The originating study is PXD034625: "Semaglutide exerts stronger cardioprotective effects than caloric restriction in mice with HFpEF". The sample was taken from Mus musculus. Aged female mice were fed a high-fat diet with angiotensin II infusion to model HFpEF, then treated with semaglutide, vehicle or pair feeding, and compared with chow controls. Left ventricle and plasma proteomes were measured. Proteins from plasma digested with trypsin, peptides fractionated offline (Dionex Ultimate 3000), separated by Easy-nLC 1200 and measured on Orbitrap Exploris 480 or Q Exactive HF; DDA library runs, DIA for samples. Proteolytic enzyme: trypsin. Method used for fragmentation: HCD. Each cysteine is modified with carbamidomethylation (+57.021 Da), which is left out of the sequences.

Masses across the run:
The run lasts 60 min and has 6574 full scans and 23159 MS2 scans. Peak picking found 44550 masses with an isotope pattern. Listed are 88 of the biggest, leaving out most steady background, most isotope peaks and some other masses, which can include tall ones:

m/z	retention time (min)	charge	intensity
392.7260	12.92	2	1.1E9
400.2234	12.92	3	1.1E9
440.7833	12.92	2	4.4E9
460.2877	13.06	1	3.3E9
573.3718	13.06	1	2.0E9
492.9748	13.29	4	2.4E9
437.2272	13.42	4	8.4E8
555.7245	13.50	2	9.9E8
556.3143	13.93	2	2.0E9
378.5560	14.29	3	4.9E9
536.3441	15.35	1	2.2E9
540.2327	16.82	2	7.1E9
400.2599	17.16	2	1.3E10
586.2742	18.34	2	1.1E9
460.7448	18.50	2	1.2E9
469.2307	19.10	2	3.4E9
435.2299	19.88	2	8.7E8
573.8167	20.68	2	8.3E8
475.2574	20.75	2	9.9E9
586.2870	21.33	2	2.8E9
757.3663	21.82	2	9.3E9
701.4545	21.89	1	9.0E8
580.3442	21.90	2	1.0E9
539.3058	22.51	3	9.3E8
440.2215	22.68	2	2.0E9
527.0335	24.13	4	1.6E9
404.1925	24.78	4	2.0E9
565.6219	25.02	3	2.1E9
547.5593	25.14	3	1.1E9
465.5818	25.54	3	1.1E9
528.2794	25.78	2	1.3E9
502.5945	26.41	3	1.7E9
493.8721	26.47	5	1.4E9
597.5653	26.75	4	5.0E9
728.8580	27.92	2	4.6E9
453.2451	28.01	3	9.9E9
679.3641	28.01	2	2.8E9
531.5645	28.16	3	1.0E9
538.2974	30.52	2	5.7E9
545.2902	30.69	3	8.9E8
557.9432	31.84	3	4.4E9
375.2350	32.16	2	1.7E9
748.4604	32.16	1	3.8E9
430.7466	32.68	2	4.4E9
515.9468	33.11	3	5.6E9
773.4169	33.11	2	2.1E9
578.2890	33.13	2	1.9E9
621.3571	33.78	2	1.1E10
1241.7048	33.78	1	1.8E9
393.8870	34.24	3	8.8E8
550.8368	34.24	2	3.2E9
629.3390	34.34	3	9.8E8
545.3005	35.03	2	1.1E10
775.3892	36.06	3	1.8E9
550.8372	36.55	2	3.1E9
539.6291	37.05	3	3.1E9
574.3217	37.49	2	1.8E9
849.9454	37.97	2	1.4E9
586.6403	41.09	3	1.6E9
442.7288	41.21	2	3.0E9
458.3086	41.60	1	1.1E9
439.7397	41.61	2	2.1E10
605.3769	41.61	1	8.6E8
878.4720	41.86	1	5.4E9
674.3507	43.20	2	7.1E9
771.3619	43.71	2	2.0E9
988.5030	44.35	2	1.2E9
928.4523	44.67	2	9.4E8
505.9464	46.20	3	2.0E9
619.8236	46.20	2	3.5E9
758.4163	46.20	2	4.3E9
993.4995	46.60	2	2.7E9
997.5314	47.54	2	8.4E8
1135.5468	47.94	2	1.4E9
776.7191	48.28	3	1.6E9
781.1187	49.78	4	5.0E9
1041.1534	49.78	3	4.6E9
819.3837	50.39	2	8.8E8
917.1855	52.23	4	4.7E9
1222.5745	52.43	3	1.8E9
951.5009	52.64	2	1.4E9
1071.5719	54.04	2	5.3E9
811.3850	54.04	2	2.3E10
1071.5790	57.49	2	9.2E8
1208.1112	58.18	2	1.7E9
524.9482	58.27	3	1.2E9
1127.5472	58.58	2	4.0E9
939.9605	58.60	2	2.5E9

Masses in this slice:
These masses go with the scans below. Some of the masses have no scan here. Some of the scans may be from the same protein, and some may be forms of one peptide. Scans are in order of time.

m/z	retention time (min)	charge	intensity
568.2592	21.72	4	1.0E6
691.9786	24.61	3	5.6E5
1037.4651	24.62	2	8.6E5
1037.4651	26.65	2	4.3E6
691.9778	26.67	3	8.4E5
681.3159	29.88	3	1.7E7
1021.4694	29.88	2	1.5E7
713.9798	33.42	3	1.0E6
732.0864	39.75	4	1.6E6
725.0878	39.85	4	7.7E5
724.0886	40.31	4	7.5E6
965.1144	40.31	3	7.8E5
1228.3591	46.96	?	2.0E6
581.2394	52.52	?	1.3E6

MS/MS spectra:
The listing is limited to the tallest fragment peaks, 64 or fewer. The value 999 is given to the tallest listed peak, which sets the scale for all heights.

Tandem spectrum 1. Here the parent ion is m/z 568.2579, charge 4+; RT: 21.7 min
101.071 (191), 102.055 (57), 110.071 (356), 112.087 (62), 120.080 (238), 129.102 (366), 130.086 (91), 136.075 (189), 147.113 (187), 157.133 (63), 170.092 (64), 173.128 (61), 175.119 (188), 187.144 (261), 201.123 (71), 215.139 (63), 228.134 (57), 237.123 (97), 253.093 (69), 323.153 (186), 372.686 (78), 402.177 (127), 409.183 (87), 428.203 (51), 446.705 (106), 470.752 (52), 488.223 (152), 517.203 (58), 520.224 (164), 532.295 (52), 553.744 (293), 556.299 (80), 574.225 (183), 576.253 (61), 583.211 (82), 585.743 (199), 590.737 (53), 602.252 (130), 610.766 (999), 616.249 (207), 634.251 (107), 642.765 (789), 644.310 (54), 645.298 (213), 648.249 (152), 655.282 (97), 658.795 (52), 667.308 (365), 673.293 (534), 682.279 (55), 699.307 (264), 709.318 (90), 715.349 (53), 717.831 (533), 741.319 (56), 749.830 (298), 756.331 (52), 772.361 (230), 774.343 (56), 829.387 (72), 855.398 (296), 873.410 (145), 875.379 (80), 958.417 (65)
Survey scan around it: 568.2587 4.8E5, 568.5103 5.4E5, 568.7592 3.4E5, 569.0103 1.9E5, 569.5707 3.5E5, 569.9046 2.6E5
Peaks accounted for: 175.119 = y1 | 532.295 = y4 | 446.705 = y7^2 | 520.224 = y8^2 | 585.743 = y9^2 | 642.765 = y10^2 | 699.307 = y11^2 | 749.830 = y12^2 | 402.177 = b3 | 517.203 = b4 | 574.225 = b5 | 673.293 = b6 | 772.361 = b7 | 873.410 = b8 | 644.310 = y5-NH3 | 715.349 = y6-NH3 | 875.379 = y7-NH3 | 488.223 = y8-CH4SO^2 | 553.744 = y9-CH4SO^2 | 610.766 = y10-CH4SO^2 | 634.251 = y10-NH3^2 | 667.308 = y11-CH4SO^2 | 717.831 = y12-CH4SO^2 | 741.319 = y12-NH3^2 | 655.282 = b6-H2O | 855.398 = b8-H2O | 428.203 = b8-H2O^2 | 237.123 = a2 | 645.298 = a6 | 173.128 = internal VT-CO | 187.144 = internal TI-CO | 201.123 = internal VT | 215.139 = internal TI | 228.134 = internal IN | 253.093 = internal HD | 409.183 = internal HDGV | 102.055 = immonium E | 110.071 = immonium H | 112.087 = immonium R-NH3 | 136.075 = immonium Y
Proposed sequence: TYHDGVVTINMM(ox)CAESNRR (probable) or TYHDGVVTINM(ox)MCAESNRR (outside chance)

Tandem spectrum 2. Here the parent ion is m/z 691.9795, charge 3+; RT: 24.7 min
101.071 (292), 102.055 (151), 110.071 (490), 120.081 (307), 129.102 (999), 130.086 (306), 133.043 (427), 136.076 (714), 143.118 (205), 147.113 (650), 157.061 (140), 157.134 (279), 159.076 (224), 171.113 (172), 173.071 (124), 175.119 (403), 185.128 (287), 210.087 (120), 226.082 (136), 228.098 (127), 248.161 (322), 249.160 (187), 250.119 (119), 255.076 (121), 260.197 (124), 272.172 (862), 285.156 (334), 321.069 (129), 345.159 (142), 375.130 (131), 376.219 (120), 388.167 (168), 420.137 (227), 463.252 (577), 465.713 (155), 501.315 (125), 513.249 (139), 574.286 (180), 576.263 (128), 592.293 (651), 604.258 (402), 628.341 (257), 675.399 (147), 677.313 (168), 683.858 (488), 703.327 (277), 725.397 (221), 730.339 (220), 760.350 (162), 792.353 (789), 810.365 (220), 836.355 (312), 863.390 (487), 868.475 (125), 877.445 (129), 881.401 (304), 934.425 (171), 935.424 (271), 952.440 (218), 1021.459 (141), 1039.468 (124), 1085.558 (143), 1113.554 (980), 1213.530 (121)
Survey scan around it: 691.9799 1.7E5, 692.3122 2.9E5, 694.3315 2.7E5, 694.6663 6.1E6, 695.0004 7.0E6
Peaks accounted for: 147.113 = y1 | 248.161 = y2 | 376.219 = y3 | 463.252 = y4 | 592.293 = y5 | 810.365 = y6 | 881.401 = y7 | 952.440 = y8 | 1039.468 = y9 | 1213.530 = y11 | 185.128 = b2 | 345.159 = b3 | 604.258 = b5 | 703.327 = b6 | 760.350 = b7 | 129.102 = y1-H2O | 130.086 = y1-NH3 | 574.286 = y5-H2O | 792.353 = y6-H2O | 863.390 = y7-H2O | 934.425 = y8-H2O | 1021.459 = y9-H2O | 157.134 = a2 | 576.263 = a5 | 159.076 = internal GT | 321.069 = internal CC | 420.137 = internal CCV | 101.071 = immonium Q | 102.055 = immonium E | 133.043 = immonium C(cam)
Proposed sequence: LACCVVGTSSSAAW(diox)ESQTK (probable)

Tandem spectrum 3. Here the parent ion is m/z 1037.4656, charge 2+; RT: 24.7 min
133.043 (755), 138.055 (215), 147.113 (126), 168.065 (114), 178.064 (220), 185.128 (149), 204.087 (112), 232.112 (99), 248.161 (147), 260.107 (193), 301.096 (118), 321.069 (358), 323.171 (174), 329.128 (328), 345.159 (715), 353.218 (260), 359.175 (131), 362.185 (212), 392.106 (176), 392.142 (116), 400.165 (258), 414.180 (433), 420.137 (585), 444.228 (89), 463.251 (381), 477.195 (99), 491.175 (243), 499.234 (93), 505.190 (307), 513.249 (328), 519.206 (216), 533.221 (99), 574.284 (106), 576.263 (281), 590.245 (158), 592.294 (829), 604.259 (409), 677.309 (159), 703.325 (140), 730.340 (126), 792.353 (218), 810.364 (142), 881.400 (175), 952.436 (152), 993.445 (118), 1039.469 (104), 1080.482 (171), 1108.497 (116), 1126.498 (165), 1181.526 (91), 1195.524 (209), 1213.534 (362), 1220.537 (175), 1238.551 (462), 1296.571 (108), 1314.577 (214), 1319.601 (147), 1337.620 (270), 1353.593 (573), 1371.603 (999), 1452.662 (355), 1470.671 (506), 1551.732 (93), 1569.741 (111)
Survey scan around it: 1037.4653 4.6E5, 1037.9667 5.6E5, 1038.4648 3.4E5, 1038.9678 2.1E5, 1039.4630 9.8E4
The same neutral mass as scan 2, in a different charge state and at about the same time. Recurring here: scan 2's y2, y4, y5, y6, y7, y8, y9 and y11.
Peaks accounted for: 147.113 = y1 | 248.161 = y2 | 463.251 = y4 | 592.294 = y5 | 810.364 = y6 | 881.400 = y7 | 952.436 = y8 | 1039.469 = y9 | 1126.498 = y10 | 1213.534 = y11 | 1314.577 = y12 | 1371.603 = y13 | 1470.671 = y14 | 1569.741 = y15 | 185.128 = b2 | 345.159 = b3 | 505.190 = b4 | 604.259 = b5 | 703.325 = b6 | 574.284 = y5-H2O | 792.353 = y6-H2O | 1108.497 = y10-H2O | 1195.524 = y11-H2O | 1296.571 = y12-H2O | 1353.593 = y13-H2O | 1452.662 = y14-H2O | 1551.732 = y15-H2O | 477.195 = a4 | 576.263 = a5 | 232.112 = internal CV-CO | 260.107 = internal CV | 321.069 = internal CC | 359.175 = internal CVV | 392.106 = internal ACC | 420.137 = internal CCV | 491.175 = internal ACCV | 519.206 = internal CCVV | 133.043 = immonium C(cam)
Proposed sequence: LACCVVGTSSSAAW(diox)ESQTK (probable)

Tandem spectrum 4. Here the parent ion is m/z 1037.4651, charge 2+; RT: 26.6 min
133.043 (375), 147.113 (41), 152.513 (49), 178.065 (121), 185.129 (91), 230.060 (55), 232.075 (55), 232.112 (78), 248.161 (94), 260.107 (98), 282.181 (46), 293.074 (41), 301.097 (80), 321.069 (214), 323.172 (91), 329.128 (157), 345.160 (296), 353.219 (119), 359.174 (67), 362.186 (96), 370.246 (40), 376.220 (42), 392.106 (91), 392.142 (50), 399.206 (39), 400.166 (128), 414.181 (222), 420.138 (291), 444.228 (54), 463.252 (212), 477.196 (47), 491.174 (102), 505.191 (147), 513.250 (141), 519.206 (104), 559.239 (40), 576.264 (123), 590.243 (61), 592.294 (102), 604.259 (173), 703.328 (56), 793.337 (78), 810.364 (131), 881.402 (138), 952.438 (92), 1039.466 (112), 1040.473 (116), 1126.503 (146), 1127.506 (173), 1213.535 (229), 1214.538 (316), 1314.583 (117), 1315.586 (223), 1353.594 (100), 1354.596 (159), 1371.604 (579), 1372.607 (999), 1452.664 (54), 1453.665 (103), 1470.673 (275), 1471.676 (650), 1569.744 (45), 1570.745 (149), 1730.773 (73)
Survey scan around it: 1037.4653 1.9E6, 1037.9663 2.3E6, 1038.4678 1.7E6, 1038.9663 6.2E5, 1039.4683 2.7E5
The same precursor as scan 3, but 2 min later. Shared peaks include scan 3's y8, y9, y10, y11, y12, y13, y14 and y15.
Peaks accounted for: 147.113 = y1 | 248.161 = y2 | 376.220 = y3 | 463.252 = y4 | 592.294 = y5 | 810.364 = y6 | 881.402 = y7 | 952.438 = y8 | 1039.466 = y9 | 1126.503 = y10 | 1213.535 = y11 | 1314.583 = y12 | 1371.604 = y13 | 1470.673 = y14 | 1569.744 = y15 | 185.129 = b2 | 345.160 = b3 | 505.191 = b4 | 604.259 = b5 | 703.328 = b6 | 793.337 = y6-NH3 | 1353.594 = y13-H2O | 1452.664 = y14-H2O | 477.196 = a4 | 576.264 = a5 | 359.174 = internal CVV | 392.106 = internal ACC | 420.138 = internal CCV | 491.174 = internal ACCV | 519.206 = internal CCVV | 133.043 = immonium C(cam) | 1040.473 = y9+i | 1127.506 = y10+i | 1214.538 = y11+i | 1354.596 = y13-H2O+i
Proposed sequence: LACCVVGTSSSAAW(diox)ESQTK (probable)

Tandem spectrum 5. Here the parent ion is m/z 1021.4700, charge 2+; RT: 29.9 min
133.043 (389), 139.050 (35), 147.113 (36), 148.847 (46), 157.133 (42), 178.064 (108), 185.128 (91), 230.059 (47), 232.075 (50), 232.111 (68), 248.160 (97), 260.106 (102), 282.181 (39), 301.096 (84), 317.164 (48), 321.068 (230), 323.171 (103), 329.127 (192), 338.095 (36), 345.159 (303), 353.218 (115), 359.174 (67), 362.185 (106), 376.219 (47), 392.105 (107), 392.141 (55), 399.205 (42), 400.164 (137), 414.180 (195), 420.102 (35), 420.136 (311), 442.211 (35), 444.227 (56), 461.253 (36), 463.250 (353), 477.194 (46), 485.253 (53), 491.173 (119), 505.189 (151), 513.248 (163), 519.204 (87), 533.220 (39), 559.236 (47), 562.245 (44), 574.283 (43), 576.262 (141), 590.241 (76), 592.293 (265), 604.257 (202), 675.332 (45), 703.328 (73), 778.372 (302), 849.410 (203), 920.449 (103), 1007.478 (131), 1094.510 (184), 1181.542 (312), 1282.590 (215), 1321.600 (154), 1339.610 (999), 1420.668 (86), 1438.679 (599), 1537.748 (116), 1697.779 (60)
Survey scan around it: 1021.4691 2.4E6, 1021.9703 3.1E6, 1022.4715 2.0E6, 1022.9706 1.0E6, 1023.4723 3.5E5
Against scan 4, this peptide measures about 31.99 Da lighter. The peaks in common include scan 4's b4, b5, b6, y1, y2, y3, y4 and y5. Moved by the same mass: that scan's y6 to 778.372, y7 to 849.410, y8 to 920.449, y9 to 1007.478, y10 to 1094.510.
Peaks accounted for: 147.113 = y1 | 248.160 = y2 | 376.219 = y3 | 463.250 = y4 | 592.293 = y5 | 778.372 = y6 | 849.410 = y7 | 920.449 = y8 | 1007.478 = y9 | 1094.510 = y10 | 1181.542 = y11 | 1282.590 = y12 | 1339.610 = y13 | 1438.679 = y14 | 1537.748 = y15 | 1697.779 = y16 | 185.128 = b2 | 345.159 = b3 | 505.189 = b4 | 604.257 = b5 | 703.328 = b6 | 574.283 = y5-H2O | 1321.600 = y13-H2O | 1420.668 = y14-H2O | 157.133 = a2 | 317.164 = a3 | 477.194 = a4 | 576.262 = a5 | 675.332 = a6 | 232.075 = internal AC | 232.111 = internal CV-CO | 260.106 = internal CV | 321.068 = internal CC | 359.174 = internal CVV | 392.105 = internal ACC | 420.136 = internal CCV | 491.173 = internal ACCV | 519.204 = internal CCVV | 133.043 = immonium C(cam)
Proposed sequence: LACCVVGTSSSAAWESQTK (secure)

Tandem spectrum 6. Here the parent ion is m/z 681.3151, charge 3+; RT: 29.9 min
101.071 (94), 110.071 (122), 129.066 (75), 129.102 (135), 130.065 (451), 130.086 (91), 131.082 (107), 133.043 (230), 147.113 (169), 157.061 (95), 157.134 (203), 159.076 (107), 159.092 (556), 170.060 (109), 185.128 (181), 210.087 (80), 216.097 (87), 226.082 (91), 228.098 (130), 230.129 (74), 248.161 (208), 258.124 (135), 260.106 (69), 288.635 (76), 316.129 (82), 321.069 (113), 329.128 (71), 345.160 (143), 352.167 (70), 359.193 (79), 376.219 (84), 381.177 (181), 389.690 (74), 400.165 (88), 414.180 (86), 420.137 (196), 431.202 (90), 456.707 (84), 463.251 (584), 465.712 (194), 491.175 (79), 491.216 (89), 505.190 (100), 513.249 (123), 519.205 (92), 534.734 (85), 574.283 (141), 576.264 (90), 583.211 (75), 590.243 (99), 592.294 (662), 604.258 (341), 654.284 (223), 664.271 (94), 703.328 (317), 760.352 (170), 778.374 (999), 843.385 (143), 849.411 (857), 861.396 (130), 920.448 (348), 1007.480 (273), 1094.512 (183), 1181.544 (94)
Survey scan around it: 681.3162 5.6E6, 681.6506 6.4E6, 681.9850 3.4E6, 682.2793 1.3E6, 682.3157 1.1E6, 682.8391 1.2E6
The same neutral mass as scan 5, at another charge and at about the same time. Recurring here: scan 5's y4, y5, y6, y7, y8, y9, y10 and y11.
Peaks accounted for: 147.113 = y1 | 248.161 = y2 | 376.219 = y3 | 463.251 = y4 | 592.294 = y5 | 778.374 = y6 | 389.690 = y6^2 | 849.411 = y7 | 920.448 = y8 | 1007.480 = y9 | 1094.512 = y10 | 1181.544 = y11 | 185.128 = b2 | 345.160 = b3 | 505.190 = b4 | 604.258 = b5 | 703.328 = b6 | 760.352 = b7 | 861.396 = b8 | 129.102 = y1-H2O | 130.086 = y1-NH3 | 359.193 = y3-NH3 | 574.283 = y5-H2O | 381.177 = y6-NH3^2 | 843.385 = b8-H2O | 157.134 = a2 | 576.264 = a5 | 131.082 = internal GT-CO | 159.076 = internal GT | 216.097 = internal SQ | 230.129 = internal AW-CO | 258.124 = internal AW | 260.106 = internal CV | 316.129 = internal WE | 321.069 = internal CC | 420.137 = internal CCV | 491.175 = internal ACCV | 519.205 = internal CCVV | 101.071 = immonium Q | 133.043 = immonium C(cam) | 159.092 = immonium W
Proposed sequence: LACCVVGTSSSAAWESQTK (secure)

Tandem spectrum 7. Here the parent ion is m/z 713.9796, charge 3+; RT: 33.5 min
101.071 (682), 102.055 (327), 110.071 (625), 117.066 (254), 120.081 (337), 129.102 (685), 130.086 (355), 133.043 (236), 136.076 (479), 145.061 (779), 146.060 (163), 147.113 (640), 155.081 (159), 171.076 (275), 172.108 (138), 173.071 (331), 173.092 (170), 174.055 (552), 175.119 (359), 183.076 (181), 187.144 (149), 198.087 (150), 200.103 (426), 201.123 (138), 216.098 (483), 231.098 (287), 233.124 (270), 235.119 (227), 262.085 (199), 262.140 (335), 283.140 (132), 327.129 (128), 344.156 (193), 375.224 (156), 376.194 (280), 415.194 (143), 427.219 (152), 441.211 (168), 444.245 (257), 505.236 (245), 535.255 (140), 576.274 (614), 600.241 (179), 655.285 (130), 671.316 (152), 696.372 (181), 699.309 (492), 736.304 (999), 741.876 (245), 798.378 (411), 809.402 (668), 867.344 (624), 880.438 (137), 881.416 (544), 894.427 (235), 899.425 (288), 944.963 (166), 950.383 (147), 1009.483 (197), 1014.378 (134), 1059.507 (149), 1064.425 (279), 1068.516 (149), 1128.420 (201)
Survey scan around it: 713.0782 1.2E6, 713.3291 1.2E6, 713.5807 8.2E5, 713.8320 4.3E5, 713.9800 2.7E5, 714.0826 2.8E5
Peaks accounted for: 175.119 = y1 | 376.194 = y3 | 505.236 = y4 | 576.274 = y5 | 736.304 = y6 | 867.344 = y7 | 1014.378 = y8 | 1128.420 = y9 | 600.241 = b5 | 699.309 = b6 | 798.378 = b7 | 899.425 = b8 | 950.383 = y8-CH4SO | 1064.425 = y9-CH4SO | 881.416 = b8-H2O | 441.211 = b8-H2O^2 | 671.316 = a6 | 102.055 = immonium E | 110.071 = immonium H | 133.043 = immonium C(cam) | 136.076 = immonium Y
Proposed sequence: (+26)-TYHDGVVTINM(ox)MCAESNR (favoured)

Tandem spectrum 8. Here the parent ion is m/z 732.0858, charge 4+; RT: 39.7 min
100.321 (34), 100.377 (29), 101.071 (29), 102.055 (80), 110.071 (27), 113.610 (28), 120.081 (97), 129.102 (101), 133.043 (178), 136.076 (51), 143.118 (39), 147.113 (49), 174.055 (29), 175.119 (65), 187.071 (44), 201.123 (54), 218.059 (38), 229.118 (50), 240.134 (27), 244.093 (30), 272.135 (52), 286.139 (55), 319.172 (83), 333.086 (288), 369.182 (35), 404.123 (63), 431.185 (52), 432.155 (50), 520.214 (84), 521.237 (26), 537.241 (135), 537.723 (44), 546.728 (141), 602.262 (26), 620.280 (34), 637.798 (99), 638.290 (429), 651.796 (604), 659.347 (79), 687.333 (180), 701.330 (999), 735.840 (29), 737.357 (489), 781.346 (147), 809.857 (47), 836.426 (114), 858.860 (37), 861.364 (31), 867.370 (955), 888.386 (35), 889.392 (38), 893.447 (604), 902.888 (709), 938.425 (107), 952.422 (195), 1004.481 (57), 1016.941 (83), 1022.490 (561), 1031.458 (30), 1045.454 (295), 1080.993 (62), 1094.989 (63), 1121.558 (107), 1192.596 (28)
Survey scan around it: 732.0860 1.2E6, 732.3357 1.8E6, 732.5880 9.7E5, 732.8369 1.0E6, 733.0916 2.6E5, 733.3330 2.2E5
Peaks accounted for: 175.119 = y1 | 319.172 = y3 | 537.241 = y4 | 638.290 = y5 | 737.357 = y6 | 369.182 = y6^2 | 836.426 = y7 | 893.447 = y8 | 1022.490 = y9 | 1121.558 = y10 | 1192.596 = y11 | 272.135 = b2 | 861.364 = b7 | 431.185 = b7^2 | 546.728 = b10^2 | 651.796 = b12^2 | 701.330 = b13^2 | 781.346 = b14^2 | 521.237 = b14^3 | 809.857 = b15^2 | 867.370 = b16^2 | 902.888 = b17^2 | 602.262 = b17^3 | 952.422 = b18^2 | 1016.941 = b19^2 | 1045.454 = b20^2 | 1094.989 = b21^2 | 520.214 = y4-NH3 | 620.280 = y5-H2O | 1004.481 = y9-H2O | 537.723 = b10-H2O^2 | 858.860 = b16-NH3^2 | 187.071 = internal DA | 201.123 = internal VT | 218.059 = internal CG | 229.118 = internal VE | 244.093 = internal GDA | 286.139 = internal DAV | 333.086 = internal CGD | 404.123 = internal CGDA | 432.155 = internal VCGD | 102.055 = immonium E | 133.043 = immonium C(cam)
Proposed sequence: RDTCRGDSGSPLVCGDAVEGVVTW(diox)GSR (probable)

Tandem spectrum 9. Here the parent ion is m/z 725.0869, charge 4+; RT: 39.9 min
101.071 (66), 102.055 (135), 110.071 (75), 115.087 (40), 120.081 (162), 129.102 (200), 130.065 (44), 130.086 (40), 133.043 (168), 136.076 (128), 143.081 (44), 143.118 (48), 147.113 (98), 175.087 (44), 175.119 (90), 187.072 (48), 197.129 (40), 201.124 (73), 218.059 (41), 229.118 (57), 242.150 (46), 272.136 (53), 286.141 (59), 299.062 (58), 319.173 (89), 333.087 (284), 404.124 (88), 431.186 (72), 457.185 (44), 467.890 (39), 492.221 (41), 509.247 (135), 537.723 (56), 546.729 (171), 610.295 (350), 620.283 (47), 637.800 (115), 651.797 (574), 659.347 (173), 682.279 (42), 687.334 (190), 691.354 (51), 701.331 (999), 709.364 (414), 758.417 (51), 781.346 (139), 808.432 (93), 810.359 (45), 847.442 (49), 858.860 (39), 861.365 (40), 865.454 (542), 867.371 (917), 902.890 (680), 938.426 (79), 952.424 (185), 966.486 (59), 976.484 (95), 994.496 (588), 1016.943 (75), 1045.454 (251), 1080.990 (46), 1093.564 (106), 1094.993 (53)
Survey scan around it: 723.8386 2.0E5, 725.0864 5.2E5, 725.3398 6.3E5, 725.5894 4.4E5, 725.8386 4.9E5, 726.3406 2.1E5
Against scan 8, this peptide measures about 28.00 Da lighter. The peaks in common include that scan's b16^2, b17^2, b18^2, b19^2, b20^2, b21^2, y1 and y3. Moved by the same mass: scan 8's y4 to 509.247, y5 to 610.295, y6 to 709.364, y7 to 808.432, y8 to 865.454.
Peaks accounted for: 175.119 = y1 | 319.173 = y3 | 509.247 = y4 | 610.295 = y5 | 709.364 = y6 | 808.432 = y7 | 865.454 = y8 | 994.496 = y9 | 1093.564 = y10 | 272.136 = b2 | 861.365 = b7 | 431.186 = b7^2 | 546.729 = b10^2 | 651.797 = b12^2 | 701.331 = b13^2 | 467.890 = b13^3 | 781.346 = b14^2 | 867.371 = b16^2 | 902.890 = b17^2 | 952.424 = b18^2 | 1016.943 = b19^2 | 1045.454 = b20^2 | 1094.993 = b21^2 | 492.221 = y4-NH3 | 691.354 = y6-H2O | 847.442 = y8-H2O | 976.484 = y9-H2O | 537.723 = b10-H2O^2 | 858.860 = b16-NH3^2 | 187.072 = internal DA | 201.124 = internal VT | 218.059 = internal CG | 229.118 = internal VE | 286.141 = internal DAV | 333.087 = internal CGD | 404.124 = internal CGDA | 102.055 = immonium E | 133.043 = immonium C(cam)
Proposed sequence: RDTCRGDSGSPLVCGDAVEGVVTW(kyn)GSR (probable)

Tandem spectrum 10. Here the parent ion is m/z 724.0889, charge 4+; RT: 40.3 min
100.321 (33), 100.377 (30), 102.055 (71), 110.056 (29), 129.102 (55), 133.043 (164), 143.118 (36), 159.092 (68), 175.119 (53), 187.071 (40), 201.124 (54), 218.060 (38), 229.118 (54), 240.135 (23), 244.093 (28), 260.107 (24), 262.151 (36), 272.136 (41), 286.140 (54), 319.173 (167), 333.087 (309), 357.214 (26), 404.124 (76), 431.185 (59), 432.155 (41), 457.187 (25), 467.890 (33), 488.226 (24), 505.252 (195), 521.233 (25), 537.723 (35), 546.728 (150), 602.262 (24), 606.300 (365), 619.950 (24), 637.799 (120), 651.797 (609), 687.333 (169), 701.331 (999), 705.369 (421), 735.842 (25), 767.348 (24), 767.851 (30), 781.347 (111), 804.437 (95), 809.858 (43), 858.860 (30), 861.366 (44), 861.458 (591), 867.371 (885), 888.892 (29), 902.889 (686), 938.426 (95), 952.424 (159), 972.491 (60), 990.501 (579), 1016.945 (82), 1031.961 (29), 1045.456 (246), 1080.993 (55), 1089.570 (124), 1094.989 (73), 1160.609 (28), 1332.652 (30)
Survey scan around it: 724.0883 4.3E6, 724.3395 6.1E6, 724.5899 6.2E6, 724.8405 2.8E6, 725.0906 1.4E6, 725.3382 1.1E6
Against scan 9, the neutral mass is about 3.99 Da lighter. The peaks in common include scan 9's b16^2, b17^2, b18^2, b19^2, b20^2, b21^2, y1 and y3. Shifted by that mass: that scan's y4 to 505.252, y5 to 606.300, y6 to 705.369, y7 to 804.437, y8 to 861.458.
Peaks accounted for: 175.119 = y1 | 262.151 = y2 | 319.173 = y3 | 505.252 = y4 | 606.300 = y5 | 705.369 = y6 | 804.437 = y7 | 861.458 = y8 | 990.501 = y9 | 1089.570 = y10 | 1160.609 = y11 | 1332.652 = y13 | 272.136 = b2 | 861.366 = b7 | 431.185 = b7^2 | 546.728 = b10^2 | 651.797 = b12^2 | 701.331 = b13^2 | 467.890 = b13^3 | 781.347 = b14^2 | 521.233 = b14^3 | 809.858 = b15^2 | 867.371 = b16^2 | 902.889 = b17^2 | 602.262 = b17^3 | 952.424 = b18^2 | 1016.945 = b19^2 | 1045.456 = b20^2 | 1094.989 = b21^2 | 488.226 = y4-NH3 | 972.491 = y9-H2O | 537.723 = b10-H2O^2 | 858.860 = b16-NH3^2 | 187.071 = internal DA | 201.124 = internal VT | 218.060 = internal CG | 229.118 = internal VE | 244.093 = internal GDA | 260.107 = internal VC | 286.140 = internal DAV | 333.087 = internal CGD | 357.214 = internal GVVT | 404.124 = internal CGDA | 432.155 = internal VCGD | 102.055 = immonium E | 133.043 = immonium C(cam) | 159.092 = immonium W
Proposed sequence: RDTCRGDSGSPLVCGDAVEGVVTWGSR (secure)

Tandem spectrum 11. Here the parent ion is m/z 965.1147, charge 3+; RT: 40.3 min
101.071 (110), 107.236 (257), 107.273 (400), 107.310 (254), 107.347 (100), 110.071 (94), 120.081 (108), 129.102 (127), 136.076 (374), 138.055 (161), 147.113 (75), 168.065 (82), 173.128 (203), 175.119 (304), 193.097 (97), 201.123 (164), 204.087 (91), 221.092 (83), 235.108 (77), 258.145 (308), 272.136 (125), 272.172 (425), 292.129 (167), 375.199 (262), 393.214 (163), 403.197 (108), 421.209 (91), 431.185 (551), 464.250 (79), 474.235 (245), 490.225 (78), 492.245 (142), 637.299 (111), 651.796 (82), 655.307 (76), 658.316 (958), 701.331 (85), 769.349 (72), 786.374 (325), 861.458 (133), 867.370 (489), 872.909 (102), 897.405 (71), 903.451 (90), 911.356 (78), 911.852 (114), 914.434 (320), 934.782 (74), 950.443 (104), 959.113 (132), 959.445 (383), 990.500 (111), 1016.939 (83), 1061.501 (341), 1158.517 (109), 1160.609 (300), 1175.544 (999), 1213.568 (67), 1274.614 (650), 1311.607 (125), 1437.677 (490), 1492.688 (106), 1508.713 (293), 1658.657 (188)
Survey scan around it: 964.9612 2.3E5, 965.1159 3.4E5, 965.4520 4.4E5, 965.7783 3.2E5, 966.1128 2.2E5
Same neutral mass as scan 10, in a different charge state and at about the same time. Shared peaks include that scan's b12^2, b13^2, b16^2, b19^2, y1, y8, y9 and y11.
Peaks accounted for: 175.119 = y1 | 861.458 = y8 | 990.500 = y9 | 1160.609 = y11 | 1492.688 = y14 | 1311.607 = y25^2 | 272.136 = b2 | 431.185 = b7^2 | 651.796 = b12^2 | 701.331 = b13^2 | 867.370 = b16^2 | 1016.939 = b19^2 | 658.316 = y13-NH3^2 | 959.113 = prec-H2O^3 | 959.445 = prec-NH3^3
Proposed sequence: RDTCRGDSGSPLVCGDAVEGVVTWGSR (probable)

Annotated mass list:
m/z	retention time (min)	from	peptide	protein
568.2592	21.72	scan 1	TYHDGVVTINMM(ox)CAESNRR (site uncertain)	Cfd
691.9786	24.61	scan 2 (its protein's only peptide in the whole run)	LACCVVGTSSSAAW(diox)ESQTK	Sod3 (rests on one peptide)
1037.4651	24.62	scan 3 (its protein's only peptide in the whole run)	LACCVVGTSSSAAW(diox)ESQTK	Sod3 (rests on one peptide)
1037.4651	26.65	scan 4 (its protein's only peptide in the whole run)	LACCVVGTSSSAAW(diox)ESQTK	Sod3 (rests on one peptide)
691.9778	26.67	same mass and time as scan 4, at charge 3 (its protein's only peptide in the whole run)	LACCVVGTSSSAAW(diox)ESQTK	Sod3 (rests on one peptide)
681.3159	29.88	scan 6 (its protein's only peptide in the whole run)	LACCVVGTSSSAAWESQTK	Sod3 (rests on one peptide)
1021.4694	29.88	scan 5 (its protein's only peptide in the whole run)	LACCVVGTSSSAAWESQTK	Sod3 (rests on one peptide)
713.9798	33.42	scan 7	(+26)-TYHDGVVTINM(ox)MCAESNR (uncertain)	Cfd, if the peptide is right
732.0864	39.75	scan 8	RDTCRGDSGSPLVCGDAVEGVVTW(diox)GSR	Cfd
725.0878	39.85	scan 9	RDTCRGDSGSPLVCGDAVEGVVTW(kyn)GSR	Cfd
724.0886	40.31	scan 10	RDTCRGDSGSPLVCGDAVEGVVTWGSR	Cfd
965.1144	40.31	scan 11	RDTCRGDSGSPLVCGDAVEGVVTWGSR	Cfd
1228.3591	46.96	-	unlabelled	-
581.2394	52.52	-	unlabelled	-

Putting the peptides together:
- Scans 1, 8, 9, 10 and 11: 2 peptides of Complement factor D (Cfd, P03953). These scans cover residues 184-228 of its 259 residues. Scan 7 may belong here too.